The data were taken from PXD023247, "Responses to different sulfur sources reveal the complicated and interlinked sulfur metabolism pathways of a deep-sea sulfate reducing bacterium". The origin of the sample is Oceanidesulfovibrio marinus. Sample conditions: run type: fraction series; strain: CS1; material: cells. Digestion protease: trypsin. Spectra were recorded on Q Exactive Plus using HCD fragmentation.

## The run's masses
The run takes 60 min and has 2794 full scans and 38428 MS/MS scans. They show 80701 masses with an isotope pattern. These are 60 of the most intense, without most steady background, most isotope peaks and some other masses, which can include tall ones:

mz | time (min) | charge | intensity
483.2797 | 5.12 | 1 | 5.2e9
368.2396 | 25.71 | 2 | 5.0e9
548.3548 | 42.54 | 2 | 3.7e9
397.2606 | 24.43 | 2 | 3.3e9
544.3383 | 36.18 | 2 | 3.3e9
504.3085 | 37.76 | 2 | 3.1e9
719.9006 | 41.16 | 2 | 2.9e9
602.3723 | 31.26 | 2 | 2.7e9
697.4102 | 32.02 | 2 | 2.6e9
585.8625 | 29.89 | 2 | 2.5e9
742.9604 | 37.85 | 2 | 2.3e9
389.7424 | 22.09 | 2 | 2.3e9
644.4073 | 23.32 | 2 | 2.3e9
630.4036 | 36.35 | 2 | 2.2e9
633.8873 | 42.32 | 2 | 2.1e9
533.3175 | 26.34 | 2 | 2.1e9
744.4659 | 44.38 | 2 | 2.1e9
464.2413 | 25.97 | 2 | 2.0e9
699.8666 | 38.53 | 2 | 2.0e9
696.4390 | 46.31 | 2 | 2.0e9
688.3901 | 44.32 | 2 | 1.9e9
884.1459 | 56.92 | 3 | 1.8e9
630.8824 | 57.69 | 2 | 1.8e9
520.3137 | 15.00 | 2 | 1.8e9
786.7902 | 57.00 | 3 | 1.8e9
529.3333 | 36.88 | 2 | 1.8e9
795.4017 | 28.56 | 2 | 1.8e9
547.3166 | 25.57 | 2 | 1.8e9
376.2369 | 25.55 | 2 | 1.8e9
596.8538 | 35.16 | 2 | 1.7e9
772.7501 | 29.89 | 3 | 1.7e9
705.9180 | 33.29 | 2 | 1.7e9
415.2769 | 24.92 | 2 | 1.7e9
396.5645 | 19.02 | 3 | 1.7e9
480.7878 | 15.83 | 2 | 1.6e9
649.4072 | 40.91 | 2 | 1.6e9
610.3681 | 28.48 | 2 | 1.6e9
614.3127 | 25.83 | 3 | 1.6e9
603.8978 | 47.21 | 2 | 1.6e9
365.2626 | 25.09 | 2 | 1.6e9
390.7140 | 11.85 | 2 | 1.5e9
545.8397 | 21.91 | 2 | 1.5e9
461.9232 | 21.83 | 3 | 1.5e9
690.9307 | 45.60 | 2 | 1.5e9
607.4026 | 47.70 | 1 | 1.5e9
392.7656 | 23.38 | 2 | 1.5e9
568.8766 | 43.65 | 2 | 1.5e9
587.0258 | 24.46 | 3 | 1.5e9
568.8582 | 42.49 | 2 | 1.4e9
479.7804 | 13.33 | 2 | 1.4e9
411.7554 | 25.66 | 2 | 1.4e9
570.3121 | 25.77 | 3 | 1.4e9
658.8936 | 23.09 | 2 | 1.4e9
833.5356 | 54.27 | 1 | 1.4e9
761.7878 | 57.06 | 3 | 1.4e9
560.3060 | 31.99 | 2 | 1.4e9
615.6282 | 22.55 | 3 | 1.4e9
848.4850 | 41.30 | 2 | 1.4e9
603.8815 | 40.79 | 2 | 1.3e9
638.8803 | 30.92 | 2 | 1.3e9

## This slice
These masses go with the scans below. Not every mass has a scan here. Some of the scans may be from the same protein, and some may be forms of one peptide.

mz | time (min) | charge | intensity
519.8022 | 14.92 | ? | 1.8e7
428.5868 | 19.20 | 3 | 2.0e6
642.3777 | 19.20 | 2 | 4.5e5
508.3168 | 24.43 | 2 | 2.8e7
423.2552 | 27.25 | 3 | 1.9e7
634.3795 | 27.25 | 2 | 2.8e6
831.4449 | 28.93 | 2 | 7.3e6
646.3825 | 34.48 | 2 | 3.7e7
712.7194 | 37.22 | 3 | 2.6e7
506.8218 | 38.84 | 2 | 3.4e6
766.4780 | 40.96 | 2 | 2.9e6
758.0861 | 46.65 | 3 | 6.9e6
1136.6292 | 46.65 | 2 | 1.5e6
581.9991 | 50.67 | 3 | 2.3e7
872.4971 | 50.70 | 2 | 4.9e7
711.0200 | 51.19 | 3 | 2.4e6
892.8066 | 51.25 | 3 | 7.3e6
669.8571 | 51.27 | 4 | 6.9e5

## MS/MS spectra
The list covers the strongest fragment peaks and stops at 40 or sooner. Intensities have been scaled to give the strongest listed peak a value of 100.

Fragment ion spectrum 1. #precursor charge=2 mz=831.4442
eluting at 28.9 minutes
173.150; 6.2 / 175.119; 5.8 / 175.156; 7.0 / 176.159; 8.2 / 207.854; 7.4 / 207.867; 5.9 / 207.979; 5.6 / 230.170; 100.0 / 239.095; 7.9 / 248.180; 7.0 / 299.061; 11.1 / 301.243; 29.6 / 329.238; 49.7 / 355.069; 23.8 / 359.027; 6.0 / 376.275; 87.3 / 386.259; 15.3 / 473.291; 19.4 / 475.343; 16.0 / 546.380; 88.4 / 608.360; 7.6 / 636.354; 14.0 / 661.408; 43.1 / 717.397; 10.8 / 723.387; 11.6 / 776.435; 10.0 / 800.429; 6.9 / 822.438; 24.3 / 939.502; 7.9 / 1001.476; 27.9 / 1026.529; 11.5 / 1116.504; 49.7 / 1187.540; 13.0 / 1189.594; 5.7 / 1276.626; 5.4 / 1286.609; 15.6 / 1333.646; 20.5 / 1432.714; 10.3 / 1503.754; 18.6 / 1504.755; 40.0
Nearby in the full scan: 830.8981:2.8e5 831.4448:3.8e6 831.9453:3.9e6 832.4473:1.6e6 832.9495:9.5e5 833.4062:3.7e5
ID: [TMT6plex]-VGSYSYDDAVK[TMT6plex] - 0.99
Annotated peaks:
173.150; 6.2 ? / 175.119; 5.8 ? / 175.156; 7.0 ? / 176.159; 8.2 ? / 207.854; 7.4 ? / 207.867; 5.9 ? / 207.979; 5.6 ? / 230.170; 100.0 cleaved tag / 239.095; 7.9 ? / 248.180; 7.0 ? / 299.061; 11.1 ? / 301.243; 29.6 a1 / 329.238; 49.7 b1 / 355.069; 23.8 ? / 359.027; 6.0 ? / 376.275; 87.3 y1 / 386.259; 15.3 b2 / 473.291; 19.4 b3 / 475.343; 16.0 y2 / 546.380; 88.4 y3 / 608.360; 7.6 a4 / 636.354; 14.0 b4 / 661.408; 43.1 y4 / 717.397; 10.8 ? / 723.387; 11.6 b5 / 776.435; 10.0 y5 / 800.429; 6.9 ? / 822.438; 24.3 parent-H2O^2 / 939.502; 7.9 y6 / 1001.476; 27.9 b7 / 1026.529; 11.5 y7 / 1116.504; 49.7 b8 / 1187.540; 13.0 b9 / 1189.594; 5.7 y8 / 1276.626; 5.4 y9 / 1286.609; 15.6 b10 / 1333.646; 20.5 y10 / 1432.714; 10.3 ? / 1503.754; 18.6 ? / 1504.755; 40.0 ?

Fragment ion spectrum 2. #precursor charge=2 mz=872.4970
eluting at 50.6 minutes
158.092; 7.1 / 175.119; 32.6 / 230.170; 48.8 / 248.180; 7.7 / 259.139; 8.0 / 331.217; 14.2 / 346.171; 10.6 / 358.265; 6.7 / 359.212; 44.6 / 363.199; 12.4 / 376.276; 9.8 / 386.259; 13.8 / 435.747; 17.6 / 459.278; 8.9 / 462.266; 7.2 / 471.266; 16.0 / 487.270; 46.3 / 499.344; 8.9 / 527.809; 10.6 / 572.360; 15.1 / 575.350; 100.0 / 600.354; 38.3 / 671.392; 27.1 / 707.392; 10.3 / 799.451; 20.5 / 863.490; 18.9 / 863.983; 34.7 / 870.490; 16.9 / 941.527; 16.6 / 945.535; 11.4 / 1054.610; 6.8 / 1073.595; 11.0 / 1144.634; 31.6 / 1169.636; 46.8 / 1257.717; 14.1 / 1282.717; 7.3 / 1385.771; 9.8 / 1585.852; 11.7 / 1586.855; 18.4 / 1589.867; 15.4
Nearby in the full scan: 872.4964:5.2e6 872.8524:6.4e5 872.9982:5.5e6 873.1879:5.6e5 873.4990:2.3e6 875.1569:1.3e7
ID: [TMT6plex]-EQIAQAALDLVSTR - 0.99
Annotated peaks:
158.092; 7.1 y1-NH3 / 175.119; 32.6 y1 / 230.170; 48.8 cleaved tag / 248.180; 7.7 ? / 259.139; 8.0 y2-NH3 / 331.217; 14.2 a1 / 346.171; 10.6 y3-NH3 / 358.265; 6.7 ? / 359.212; 44.6 b1 / 363.199; 12.4 y3 / 376.276; 9.8 ? / 386.259; 13.8 ? / 435.747; 17.6 ? / 459.278; 8.9 a2 / 462.266; 7.2 y4 / 471.266; 16.0 ? / 487.270; 46.3 b2 / 499.344; 8.9 ? / 527.809; 10.6 ? / 572.360; 15.1 a3 / 575.350; 100.0 y5 / 600.354; 38.3 b3 / 671.392; 27.1 b4 / 707.392; 10.3 ? / 799.451; 20.5 b5 / 863.490; 18.9 parent-H2O^2 / 863.983; 34.7 parent-NH3^2 / 870.490; 16.9 b6 / 941.527; 16.6 b7 / 945.535; 11.4 y9 / 1054.610; 6.8 b8 / 1073.595; 11.0 y10 / 1144.634; 31.6 y11 / 1169.636; 46.8 b9 / 1257.717; 14.1 y12 / 1282.717; 7.3 b10 / 1385.771; 9.8 y13 / 1585.852; 11.7 ? / 1586.855; 18.4 ? / 1589.867; 15.4 ?

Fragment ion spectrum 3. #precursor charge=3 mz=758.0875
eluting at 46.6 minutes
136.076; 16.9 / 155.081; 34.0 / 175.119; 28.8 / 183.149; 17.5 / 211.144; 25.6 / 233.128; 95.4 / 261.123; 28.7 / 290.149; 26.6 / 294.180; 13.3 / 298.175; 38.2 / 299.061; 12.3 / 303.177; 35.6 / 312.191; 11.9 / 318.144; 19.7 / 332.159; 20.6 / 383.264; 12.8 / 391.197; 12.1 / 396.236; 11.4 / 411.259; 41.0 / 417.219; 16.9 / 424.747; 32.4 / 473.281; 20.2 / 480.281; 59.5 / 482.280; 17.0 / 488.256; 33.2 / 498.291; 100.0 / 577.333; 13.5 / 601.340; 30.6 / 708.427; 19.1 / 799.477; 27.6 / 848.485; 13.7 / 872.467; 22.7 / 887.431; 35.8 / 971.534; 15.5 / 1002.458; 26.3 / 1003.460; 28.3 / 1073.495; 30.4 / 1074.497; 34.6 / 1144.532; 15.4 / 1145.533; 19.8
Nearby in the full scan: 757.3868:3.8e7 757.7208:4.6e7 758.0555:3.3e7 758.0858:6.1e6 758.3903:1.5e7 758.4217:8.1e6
ID: [TMT6plex]-EQGSGAIVNTSSLGGLVGIAGR - 0.90
Annotated peaks:
136.076; 16.9 ? / 155.081; 34.0 ? / 175.119; 28.8 y1 / 183.149; 17.5 ? / 211.144; 25.6 ? / 233.128; 95.4 ? / 261.123; 28.7 ? / 290.149; 26.6 ? / 294.180; 13.3 ? / 298.175; 38.2 ? / 299.061; 12.3 ? / 303.177; 35.6 y3 / 312.191; 11.9 ? / 318.144; 19.7 ? / 332.159; 20.6 ? / 383.264; 12.8 ? / 391.197; 12.1 ? / 396.236; 11.4 ? / 411.259; 41.0 ? / 417.219; 16.9 ? / 424.747; 32.4 ? / 473.281; 20.2 y5 / 480.281; 59.5 ? / 482.280; 17.0 ? / 488.256; 33.2 ? / 498.291; 100.0 ? / 577.333; 13.5 ? / 601.340; 30.6 ? / 708.427; 19.1 ? / 799.477; 27.6 y9 / 848.485; 13.7 ? / 872.467; 22.7 b7 / 887.431; 35.8 ? / 971.534; 15.5 b8 / 1002.458; 26.3 ? / 1003.460; 28.3 ? / 1073.495; 30.4 ? / 1074.497; 34.6 ? / 1144.532; 15.4 ? / 1145.533; 19.8 ?

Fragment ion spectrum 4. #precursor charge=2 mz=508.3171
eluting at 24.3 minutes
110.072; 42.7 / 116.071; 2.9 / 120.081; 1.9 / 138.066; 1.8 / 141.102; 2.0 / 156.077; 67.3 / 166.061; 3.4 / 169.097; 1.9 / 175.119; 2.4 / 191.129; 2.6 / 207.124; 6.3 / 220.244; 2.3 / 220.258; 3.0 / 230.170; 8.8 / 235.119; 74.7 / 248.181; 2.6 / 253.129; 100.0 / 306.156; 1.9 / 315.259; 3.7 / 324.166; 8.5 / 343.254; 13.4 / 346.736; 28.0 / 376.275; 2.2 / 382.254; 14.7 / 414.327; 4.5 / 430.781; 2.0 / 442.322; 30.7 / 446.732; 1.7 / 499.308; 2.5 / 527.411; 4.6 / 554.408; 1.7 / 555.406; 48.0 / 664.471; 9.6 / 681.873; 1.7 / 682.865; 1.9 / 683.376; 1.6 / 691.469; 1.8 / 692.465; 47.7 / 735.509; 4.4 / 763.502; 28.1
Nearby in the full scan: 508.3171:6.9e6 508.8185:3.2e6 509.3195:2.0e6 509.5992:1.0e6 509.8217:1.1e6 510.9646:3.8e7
ID: [TMT6plex]-LVIHAPH - 0.98
Annotated peaks:
110.072; 42.7 imm(H) / 116.071; 2.9 ? / 120.081; 1.9 ? / 138.066; 1.8 y1-H2O / 141.102; 2.0 int. AP-CO / 156.077; 67.3 y1 / 166.061; 3.4 ? / 169.097; 1.9 int. AP / 175.119; 2.4 ? / 191.129; 2.6 ? / 207.124; 6.3 ? / 220.244; 2.3 ? / 220.258; 3.0 ? / 230.170; 8.8 cleaved tag / 235.119; 74.7 y2-H2O / 248.181; 2.6 ? / 253.129; 100.0 y2 / 306.156; 1.9 y3-H2O / 315.259; 3.7 a1 / 324.166; 8.5 y3 / 343.254; 13.4 b1 / 346.736; 28.0 b4^2 / 376.275; 2.2 ? / 382.254; 14.7 b5^2 / 414.327; 4.5 a2 / 430.781; 2.0 b6^2 / 442.322; 30.7 b2 / 446.732; 1.7 ? / 499.308; 2.5 parent-H2O^2 / 527.411; 4.6 a3 / 554.408; 1.7 ? / 555.406; 48.0 b3 / 664.471; 9.6 a4 / 681.873; 1.7 ? / 682.865; 1.9 ? / 683.376; 1.6 ? / 691.469; 1.8 ? / 692.465; 47.7 b4 / 735.509; 4.4 a5 / 763.502; 28.1 b5

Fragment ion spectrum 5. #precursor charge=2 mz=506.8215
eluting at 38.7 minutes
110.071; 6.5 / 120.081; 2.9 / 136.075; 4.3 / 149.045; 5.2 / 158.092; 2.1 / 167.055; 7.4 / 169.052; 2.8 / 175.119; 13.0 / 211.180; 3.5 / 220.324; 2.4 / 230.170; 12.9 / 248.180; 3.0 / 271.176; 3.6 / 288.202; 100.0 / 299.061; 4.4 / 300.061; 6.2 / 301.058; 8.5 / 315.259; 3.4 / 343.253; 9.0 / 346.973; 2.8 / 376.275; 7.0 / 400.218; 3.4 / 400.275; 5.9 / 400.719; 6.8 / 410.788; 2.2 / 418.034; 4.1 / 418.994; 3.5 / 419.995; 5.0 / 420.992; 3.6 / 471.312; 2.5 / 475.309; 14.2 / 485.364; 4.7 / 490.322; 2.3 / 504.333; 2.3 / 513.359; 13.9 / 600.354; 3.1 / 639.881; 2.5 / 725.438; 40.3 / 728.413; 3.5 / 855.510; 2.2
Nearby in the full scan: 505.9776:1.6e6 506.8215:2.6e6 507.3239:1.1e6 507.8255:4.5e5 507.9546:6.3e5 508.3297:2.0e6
ID: unassigned

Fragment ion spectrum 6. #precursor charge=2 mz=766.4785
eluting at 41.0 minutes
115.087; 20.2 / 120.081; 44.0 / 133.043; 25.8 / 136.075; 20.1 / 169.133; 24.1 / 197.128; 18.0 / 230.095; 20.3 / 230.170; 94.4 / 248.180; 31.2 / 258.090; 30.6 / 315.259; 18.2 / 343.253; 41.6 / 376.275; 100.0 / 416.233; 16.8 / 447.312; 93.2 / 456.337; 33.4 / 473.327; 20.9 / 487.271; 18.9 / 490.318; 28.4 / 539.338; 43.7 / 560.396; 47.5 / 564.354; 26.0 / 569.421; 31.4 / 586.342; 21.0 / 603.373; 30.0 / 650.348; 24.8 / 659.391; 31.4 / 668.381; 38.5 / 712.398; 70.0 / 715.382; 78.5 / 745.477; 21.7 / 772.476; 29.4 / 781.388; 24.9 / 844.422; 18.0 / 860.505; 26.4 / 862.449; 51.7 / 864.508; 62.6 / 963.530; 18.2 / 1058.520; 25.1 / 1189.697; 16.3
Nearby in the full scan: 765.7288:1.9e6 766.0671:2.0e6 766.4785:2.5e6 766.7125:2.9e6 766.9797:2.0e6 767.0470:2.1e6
ID: [TMT6plex]-ILIVNADTSK[TMT6plex] - 0.99
Annotated peaks:
115.087; 20.2 ? / 120.081; 44.0 ? / 133.043; 25.8 ? / 136.075; 20.1 ? / 169.133; 24.1 ? / 197.128; 18.0 ? / 230.095; 20.3 ? / 230.170; 94.4 cleaved tag / 248.180; 31.2 ? / 258.090; 30.6 ? / 315.259; 18.2 a1 / 343.253; 41.6 b1 / 376.275; 100.0 y1 / 416.233; 16.8 ? / 447.312; 93.2 ? / 456.337; 33.4 b2 / 473.327; 20.9 ? / 487.271; 18.9 ? / 490.318; 28.4 ? / 539.338; 43.7 ? / 560.396; 47.5 ? / 564.354; 26.0 y3 / 569.421; 31.4 b3 / 586.342; 21.0 y9-H2O^2 / 603.373; 30.0 ? / 650.348; 24.8 ? / 659.391; 31.4 ? / 668.381; 38.5 ? / 712.398; 70.0 ? / 715.382; 78.5 ? / 745.477; 21.7 ? / 772.476; 29.4 ? / 781.388; 24.9 ? / 844.422; 18.0 ? / 860.505; 26.4 ? / 862.449; 51.7 ? / 864.508; 62.6 ? / 963.530; 18.2 y7 / 1058.520; 25.1 ? / 1189.697; 16.3 y9

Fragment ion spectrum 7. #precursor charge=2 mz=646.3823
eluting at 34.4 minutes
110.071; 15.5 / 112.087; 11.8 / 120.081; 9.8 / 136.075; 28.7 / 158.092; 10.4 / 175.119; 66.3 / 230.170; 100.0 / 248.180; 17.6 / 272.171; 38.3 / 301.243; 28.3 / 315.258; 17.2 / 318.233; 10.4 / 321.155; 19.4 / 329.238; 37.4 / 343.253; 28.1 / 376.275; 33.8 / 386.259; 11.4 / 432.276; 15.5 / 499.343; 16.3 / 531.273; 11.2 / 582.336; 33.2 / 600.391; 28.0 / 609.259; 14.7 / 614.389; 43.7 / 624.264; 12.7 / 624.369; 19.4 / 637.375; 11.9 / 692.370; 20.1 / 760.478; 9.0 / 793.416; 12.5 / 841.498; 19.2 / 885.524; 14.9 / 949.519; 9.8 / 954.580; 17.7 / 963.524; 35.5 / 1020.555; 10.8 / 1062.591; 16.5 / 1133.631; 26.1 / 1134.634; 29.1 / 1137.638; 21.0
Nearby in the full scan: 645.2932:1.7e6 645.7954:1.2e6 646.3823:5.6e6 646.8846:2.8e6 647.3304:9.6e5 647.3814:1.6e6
ID: [TMT6plex]-VGLTPSGLYR - 0.99
Annotated peaks:
110.071; 15.5 ? / 112.087; 11.8 imm(R-NH3) / 120.081; 9.8 ? / 136.075; 28.7 imm(Y) / 158.092; 10.4 y1-NH3 / 175.119; 66.3 y1 / 230.170; 100.0 cleaved tag / 248.180; 17.6 ? / 272.171; 38.3 ? / 301.243; 28.3 a1 / 315.258; 17.2 ? / 318.233; 10.4 ? / 321.155; 19.4 y2-NH3 / 329.238; 37.4 b1 / 343.253; 28.1 ? / 376.275; 33.8 ? / 386.259; 11.4 b2 / 432.276; 15.5 ? / 499.343; 16.3 b3 / 531.273; 11.2 ? / 582.336; 33.2 ? / 600.391; 28.0 b4 / 609.259; 14.7 ? / 614.389; 43.7 ? / 624.264; 12.7 ? / 624.369; 19.4 ? / 637.375; 11.9 parent-H2O^2 / 692.370; 20.1 y6 / 760.478; 9.0 ? / 793.416; 12.5 y7 / 841.498; 19.2 b7 / 885.524; 14.9 ? / 949.519; 9.8 ? / 954.580; 17.7 b8 / 963.524; 35.5 y9 / 1020.555; 10.8 ? / 1062.591; 16.5 ? / 1133.631; 26.1 ? / 1134.634; 29.1 ? / 1137.638; 21.0 ?

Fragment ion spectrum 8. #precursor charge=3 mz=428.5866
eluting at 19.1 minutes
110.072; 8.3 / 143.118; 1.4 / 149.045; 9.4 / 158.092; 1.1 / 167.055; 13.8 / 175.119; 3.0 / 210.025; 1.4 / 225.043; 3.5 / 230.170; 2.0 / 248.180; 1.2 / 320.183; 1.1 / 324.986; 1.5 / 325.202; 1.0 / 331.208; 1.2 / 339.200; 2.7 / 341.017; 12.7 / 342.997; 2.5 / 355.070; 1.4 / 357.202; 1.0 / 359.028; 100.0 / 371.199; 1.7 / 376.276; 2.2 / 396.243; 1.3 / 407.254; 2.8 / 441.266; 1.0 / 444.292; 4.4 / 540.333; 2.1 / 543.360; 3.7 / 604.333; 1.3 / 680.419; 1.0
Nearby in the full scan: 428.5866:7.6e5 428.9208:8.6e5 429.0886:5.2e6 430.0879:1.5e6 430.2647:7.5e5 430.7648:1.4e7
ID: [TMT6plex]-M[Oxidation]QVHVIGVR - 0.90
Annotated peaks:
110.072; 8.3 imm(H) / 143.118; 1.4 ? / 149.045; 9.4 ? / 158.092; 1.1 y1-NH3 / 167.055; 13.8 ? / 175.119; 3.0 y1 / 210.025; 1.4 ? / 225.043; 3.5 ? / 230.170; 2.0 cleaved tag / 248.180; 1.2 ? / 320.183; 1.1 ? / 324.986; 1.5 ? / 325.202; 1.0 ? / 331.208; 1.2 y3 / 339.200; 2.7 ? / 341.017; 12.7 ? / 342.997; 2.5 ? / 355.070; 1.4 ? / 357.202; 1.0 ? / 359.028; 100.0 ? / 371.199; 1.7 b4^2 / 376.276; 2.2 ? / 396.243; 1.3 ? / 407.254; 2.8 parent-CH4SO^3 / 441.266; 1.0 b2-CH4SO / 444.292; 4.4 y4 / 540.333; 2.1 b3-CH4SO / 543.360; 3.7 y5 / 604.333; 1.3 b3 / 680.419; 1.0 y6

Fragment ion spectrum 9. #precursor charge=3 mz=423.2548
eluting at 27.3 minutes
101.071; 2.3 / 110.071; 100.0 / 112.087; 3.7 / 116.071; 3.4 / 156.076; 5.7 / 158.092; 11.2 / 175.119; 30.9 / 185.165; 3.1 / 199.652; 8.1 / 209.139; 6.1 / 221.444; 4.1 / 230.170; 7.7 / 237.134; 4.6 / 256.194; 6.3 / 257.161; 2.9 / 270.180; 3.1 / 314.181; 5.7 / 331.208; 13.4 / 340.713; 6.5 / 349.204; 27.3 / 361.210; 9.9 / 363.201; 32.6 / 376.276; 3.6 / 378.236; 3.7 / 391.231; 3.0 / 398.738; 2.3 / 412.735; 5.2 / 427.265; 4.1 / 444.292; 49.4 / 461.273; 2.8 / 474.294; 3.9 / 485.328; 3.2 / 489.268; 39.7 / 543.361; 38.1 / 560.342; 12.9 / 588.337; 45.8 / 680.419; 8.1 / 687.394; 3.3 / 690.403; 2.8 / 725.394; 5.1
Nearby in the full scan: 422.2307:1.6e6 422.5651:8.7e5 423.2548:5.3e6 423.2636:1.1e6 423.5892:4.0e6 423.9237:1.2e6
Against scan 8, this peptide measures about 16.00 Da lighter. Shared peaks include scan 8's y1, y3, y4, y5 and y6. Moved by the same mass, divided by the ion's charge: that scan's b3 to 588.337, b4^2 to 363.201.
ID: [TMT6plex]-MQVHVIGVR - 0.99
Annotated peaks:
101.071; 2.3 imm(Q) / 110.071; 100.0 imm(H) / 112.087; 3.7 imm(R-NH3) / 116.071; 3.4 ? / 156.076; 5.7 ? / 158.092; 11.2 y1-NH3 / 175.119; 30.9 y1 / 185.165; 3.1 ? / 199.652; 8.1 ? / 209.139; 6.1 int. VH-CO / 221.444; 4.1 ? / 230.170; 7.7 cleaved tag / 237.134; 4.6 int. VH / 256.194; 6.3 ? / 257.161; 2.9 y2-NH3 / 270.180; 3.1 int. VIG / 314.181; 5.7 y3-NH3 / 331.208; 13.4 y3 / 340.713; 6.5 y6^2 / 349.204; 27.3 ? / 361.210; 9.9 b1 / 363.201; 32.6 b4^2 / 376.276; 3.6 ? / 378.236; 3.7 ? / 391.231; 3.0 ? / 398.738; 2.3 ? / 412.735; 5.2 b5^2 / 427.265; 4.1 y4-NH3 / 444.292; 49.4 y4 / 461.273; 2.8 a2 / 474.294; 3.9 ? / 485.328; 3.2 ? / 489.268; 39.7 b2 / 543.361; 38.1 y5 / 560.342; 12.9 a3 / 588.337; 45.8 b3 / 680.419; 8.1 y6 / 687.394; 3.3 ? / 690.403; 2.8 ? / 725.394; 5.1 b4

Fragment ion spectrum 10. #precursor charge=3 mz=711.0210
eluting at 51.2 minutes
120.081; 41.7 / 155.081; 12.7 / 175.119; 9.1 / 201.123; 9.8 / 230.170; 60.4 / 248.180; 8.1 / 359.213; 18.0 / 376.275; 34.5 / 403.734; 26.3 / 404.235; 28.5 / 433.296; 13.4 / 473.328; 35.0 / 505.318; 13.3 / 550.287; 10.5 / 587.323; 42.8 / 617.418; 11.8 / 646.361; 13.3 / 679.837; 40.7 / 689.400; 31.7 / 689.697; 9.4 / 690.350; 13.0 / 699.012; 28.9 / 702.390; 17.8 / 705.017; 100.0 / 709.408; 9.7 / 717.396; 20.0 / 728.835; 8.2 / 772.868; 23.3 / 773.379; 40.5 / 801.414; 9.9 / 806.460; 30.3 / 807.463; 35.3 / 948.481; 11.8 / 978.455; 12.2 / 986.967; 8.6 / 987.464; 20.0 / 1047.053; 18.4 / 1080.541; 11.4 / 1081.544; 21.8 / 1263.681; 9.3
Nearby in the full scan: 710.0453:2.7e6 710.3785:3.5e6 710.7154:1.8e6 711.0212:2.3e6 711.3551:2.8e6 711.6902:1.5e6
ID: no confident match

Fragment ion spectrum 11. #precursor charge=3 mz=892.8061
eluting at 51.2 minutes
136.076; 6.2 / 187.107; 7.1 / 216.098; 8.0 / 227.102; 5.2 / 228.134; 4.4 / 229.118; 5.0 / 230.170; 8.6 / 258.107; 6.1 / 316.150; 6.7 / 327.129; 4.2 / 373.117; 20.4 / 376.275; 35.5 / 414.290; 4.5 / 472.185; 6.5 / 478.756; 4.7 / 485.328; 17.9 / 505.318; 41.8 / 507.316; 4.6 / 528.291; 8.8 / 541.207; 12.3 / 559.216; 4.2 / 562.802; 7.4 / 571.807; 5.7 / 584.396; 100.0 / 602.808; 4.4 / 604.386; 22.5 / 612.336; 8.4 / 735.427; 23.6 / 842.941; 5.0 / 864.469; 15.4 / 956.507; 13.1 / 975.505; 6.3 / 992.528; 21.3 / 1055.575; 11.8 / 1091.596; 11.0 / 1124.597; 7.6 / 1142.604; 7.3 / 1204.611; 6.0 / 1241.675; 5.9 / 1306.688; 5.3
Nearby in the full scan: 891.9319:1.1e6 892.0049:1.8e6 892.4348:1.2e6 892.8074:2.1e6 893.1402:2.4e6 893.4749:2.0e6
ID: [TMT6plex]-ALAVPC[Carbamidomethyl]DVSVESQVQEMVEK[TMT6plex] - 0.99
Annotated peaks:
136.076; 6.2 ? / 187.107; 7.1 int. VS / 216.098; 8.0 int. SQ / 227.102; 5.2 ? / 228.134; 4.4 int. QV / 229.118; 5.0 int. VE / 230.170; 8.6 cleaved tag / 258.107; 6.1 int. QE / 316.150; 6.7 int. SVE / 327.129; 4.2 ? / 373.117; 20.4 int. PC[Carbamidomethyl]D / 376.275; 35.5 y1 / 414.290; 4.5 b2 / 472.185; 6.5 int. VPC[Carbamidomethyl]D / 478.756; 4.7 ? / 485.328; 17.9 b3 / 505.318; 41.8 y2 / 507.316; 4.6 ? / 528.291; 8.8 ? / 541.207; 12.3 ? / 559.216; 4.2 int. PC[Carbamidomethyl]DVS / 562.802; 7.4 ? / 571.807; 5.7 ? / 584.396; 100.0 b4 / 602.808; 4.4 ? / 604.386; 22.5 y3 / 612.336; 8.4 ? / 735.427; 23.6 y4 / 842.941; 5.0 ? / 864.469; 15.4 y5 / 956.507; 13.1 b7 / 975.505; 6.3 y6-NH3 / 992.528; 21.3 y6 / 1055.575; 11.8 b8 / 1091.596; 11.0 y7 / 1124.597; 7.6 b9-H2O / 1142.604; 7.3 b9 / 1204.611; 6.0 ? / 1241.675; 5.9 b10 / 1306.688; 5.3 y9

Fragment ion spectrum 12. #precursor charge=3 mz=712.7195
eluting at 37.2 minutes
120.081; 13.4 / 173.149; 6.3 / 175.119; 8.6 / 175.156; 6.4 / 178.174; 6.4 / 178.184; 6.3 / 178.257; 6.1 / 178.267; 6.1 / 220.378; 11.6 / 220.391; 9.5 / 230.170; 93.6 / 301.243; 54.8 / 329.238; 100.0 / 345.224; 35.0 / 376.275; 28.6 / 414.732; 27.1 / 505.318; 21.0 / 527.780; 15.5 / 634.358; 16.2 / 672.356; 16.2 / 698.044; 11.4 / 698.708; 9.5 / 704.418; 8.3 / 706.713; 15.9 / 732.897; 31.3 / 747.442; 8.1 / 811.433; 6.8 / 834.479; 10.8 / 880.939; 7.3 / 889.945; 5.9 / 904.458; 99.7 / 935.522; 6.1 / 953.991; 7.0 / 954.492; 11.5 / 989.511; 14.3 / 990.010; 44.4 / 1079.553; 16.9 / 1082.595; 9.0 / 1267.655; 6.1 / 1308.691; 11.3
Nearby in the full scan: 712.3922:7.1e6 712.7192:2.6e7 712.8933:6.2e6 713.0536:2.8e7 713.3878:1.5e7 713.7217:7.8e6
ID: [TMT6plex]-VPMDRPEFTSLEEK[TMT6plex] - 0.99
Annotated peaks:
120.081; 13.4 imm(F) / 173.149; 6.3 ? / 175.119; 8.6 ? / 175.156; 6.4 ? / 178.174; 6.4 ? / 178.184; 6.3 ? / 178.257; 6.1 ? / 178.267; 6.1 ? / 220.378; 11.6 ? / 220.391; 9.5 ? / 230.170; 93.6 cleaved tag / 301.243; 54.8 a1 / 329.238; 100.0 b1 / 345.224; 35.0 ? / 376.275; 28.6 y1 / 414.732; 27.1 b5^2 / 505.318; 21.0 y2 / 527.780; 15.5 b7^2 / 634.358; 16.2 y3 / 672.356; 16.2 b4 / 698.044; 11.4 ? / 698.708; 9.5 ? / 704.418; 8.3 ? / 706.713; 15.9 parent-H2O^3 / 732.897; 31.3 y10^2 / 747.442; 8.1 y4 / 811.433; 6.8 b5-NH3 / 834.479; 10.8 y5 / 880.939; 7.3 b13^2 / 889.945; 5.9 ? / 904.458; 99.7 y13^2 / 935.522; 6.1 y6 / 953.991; 7.0 ? / 954.492; 11.5 ? / 989.511; 14.3 ? / 990.010; 44.4 ? / 1079.553; 16.9 ? / 1082.595; 9.0 y7 / 1267.655; 6.1 ? / 1308.691; 11.3 y9

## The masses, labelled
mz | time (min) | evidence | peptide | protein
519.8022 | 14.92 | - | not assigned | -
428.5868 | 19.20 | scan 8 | [TMT6plex]-M[Oxidation]QVHVIGVR | TetR/AcrR family transcriptional regulator (A0A6P1ZHU3)
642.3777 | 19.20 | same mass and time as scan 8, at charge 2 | [TMT6plex]-M[Oxidation]QVHVIGVR | TetR/AcrR family transcriptional regulator (A0A6P1ZHU3)
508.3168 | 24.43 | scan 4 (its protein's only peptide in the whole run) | [TMT6plex]-LVIHAPH | Sulfide/dihydroorotate dehydrogenase-like FAD/NAD-binding protein (A0A6P1ZEJ7) (rests on one peptide)
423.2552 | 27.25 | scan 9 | [TMT6plex]-MQVHVIGVR | TetR/AcrR family transcriptional regulator (A0A6P1ZHU3)
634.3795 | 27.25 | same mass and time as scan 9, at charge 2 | [TMT6plex]-MQVHVIGVR | TetR/AcrR family transcriptional regulator (A0A6P1ZHU3)
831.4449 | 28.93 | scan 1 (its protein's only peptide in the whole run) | [TMT6plex]-VGSYSYDDAVK[TMT6plex] | Lipoprotein (A0A6P1ZCC8) (rests on one peptide)
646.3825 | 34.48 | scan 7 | [TMT6plex]-VGLTPSGLYR | TetR/AcrR family transcriptional regulator (A0A6P1ZHU3)
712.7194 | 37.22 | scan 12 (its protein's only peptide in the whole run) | [TMT6plex]-VPMDRPEFTSLEEK[TMT6plex] | atpA (rests on one peptide)
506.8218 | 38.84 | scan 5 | not assigned | -
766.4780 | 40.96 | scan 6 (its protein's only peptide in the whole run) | [TMT6plex]-ILIVNADTSK[TMT6plex] | SRP54-type proteins GTP-binding domain-containing protein (A0A6P1ZB55) (rests on one peptide)
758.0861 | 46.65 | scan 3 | [TMT6plex]-EQGSGAIVNTSSLGGLVGIAGR | SDR family oxidoreductase (A0ABX6NC63)
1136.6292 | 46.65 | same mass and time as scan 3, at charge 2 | [TMT6plex]-EQGSGAIVNTSSLGGLVGIAGR | SDR family oxidoreductase (A0ABX6NC63)
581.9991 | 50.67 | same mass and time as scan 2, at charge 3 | [TMT6plex]-EQIAQAALDLVSTR | TetR/AcrR family transcriptional regulator (A0A6P1ZHU3)
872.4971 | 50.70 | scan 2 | [TMT6plex]-EQIAQAALDLVSTR | TetR/AcrR family transcriptional regulator (A0A6P1ZHU3)
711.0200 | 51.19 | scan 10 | not assigned | -
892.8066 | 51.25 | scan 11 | [TMT6plex]-ALAVPC[Carbamidomethyl]DVSVESQVQEMVEK[TMT6plex] | SDR family oxidoreductase (A0ABX6NC63)
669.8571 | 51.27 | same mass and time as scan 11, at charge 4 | [TMT6plex]-ALAVPC[Carbamidomethyl]DVSVESQVQEMVEK[TMT6plex] | SDR family oxidoreductase (A0ABX6NC63)

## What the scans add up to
- Scans 2, 7, 8 and 9: 3 peptides of TetR/AcrR family transcriptional regulator (DQK91_08460, A0A6P1ZHU3). These scans cover residues 25-38, 52-61 and 105-113 of its 223 residues.
- Scans 3 and 11: 2 peptides of SDR family oxidoreductase (E8L03_01945, A0ABX6NC63). These scans cover residues 58-77 and 133-154 of its 253 residues.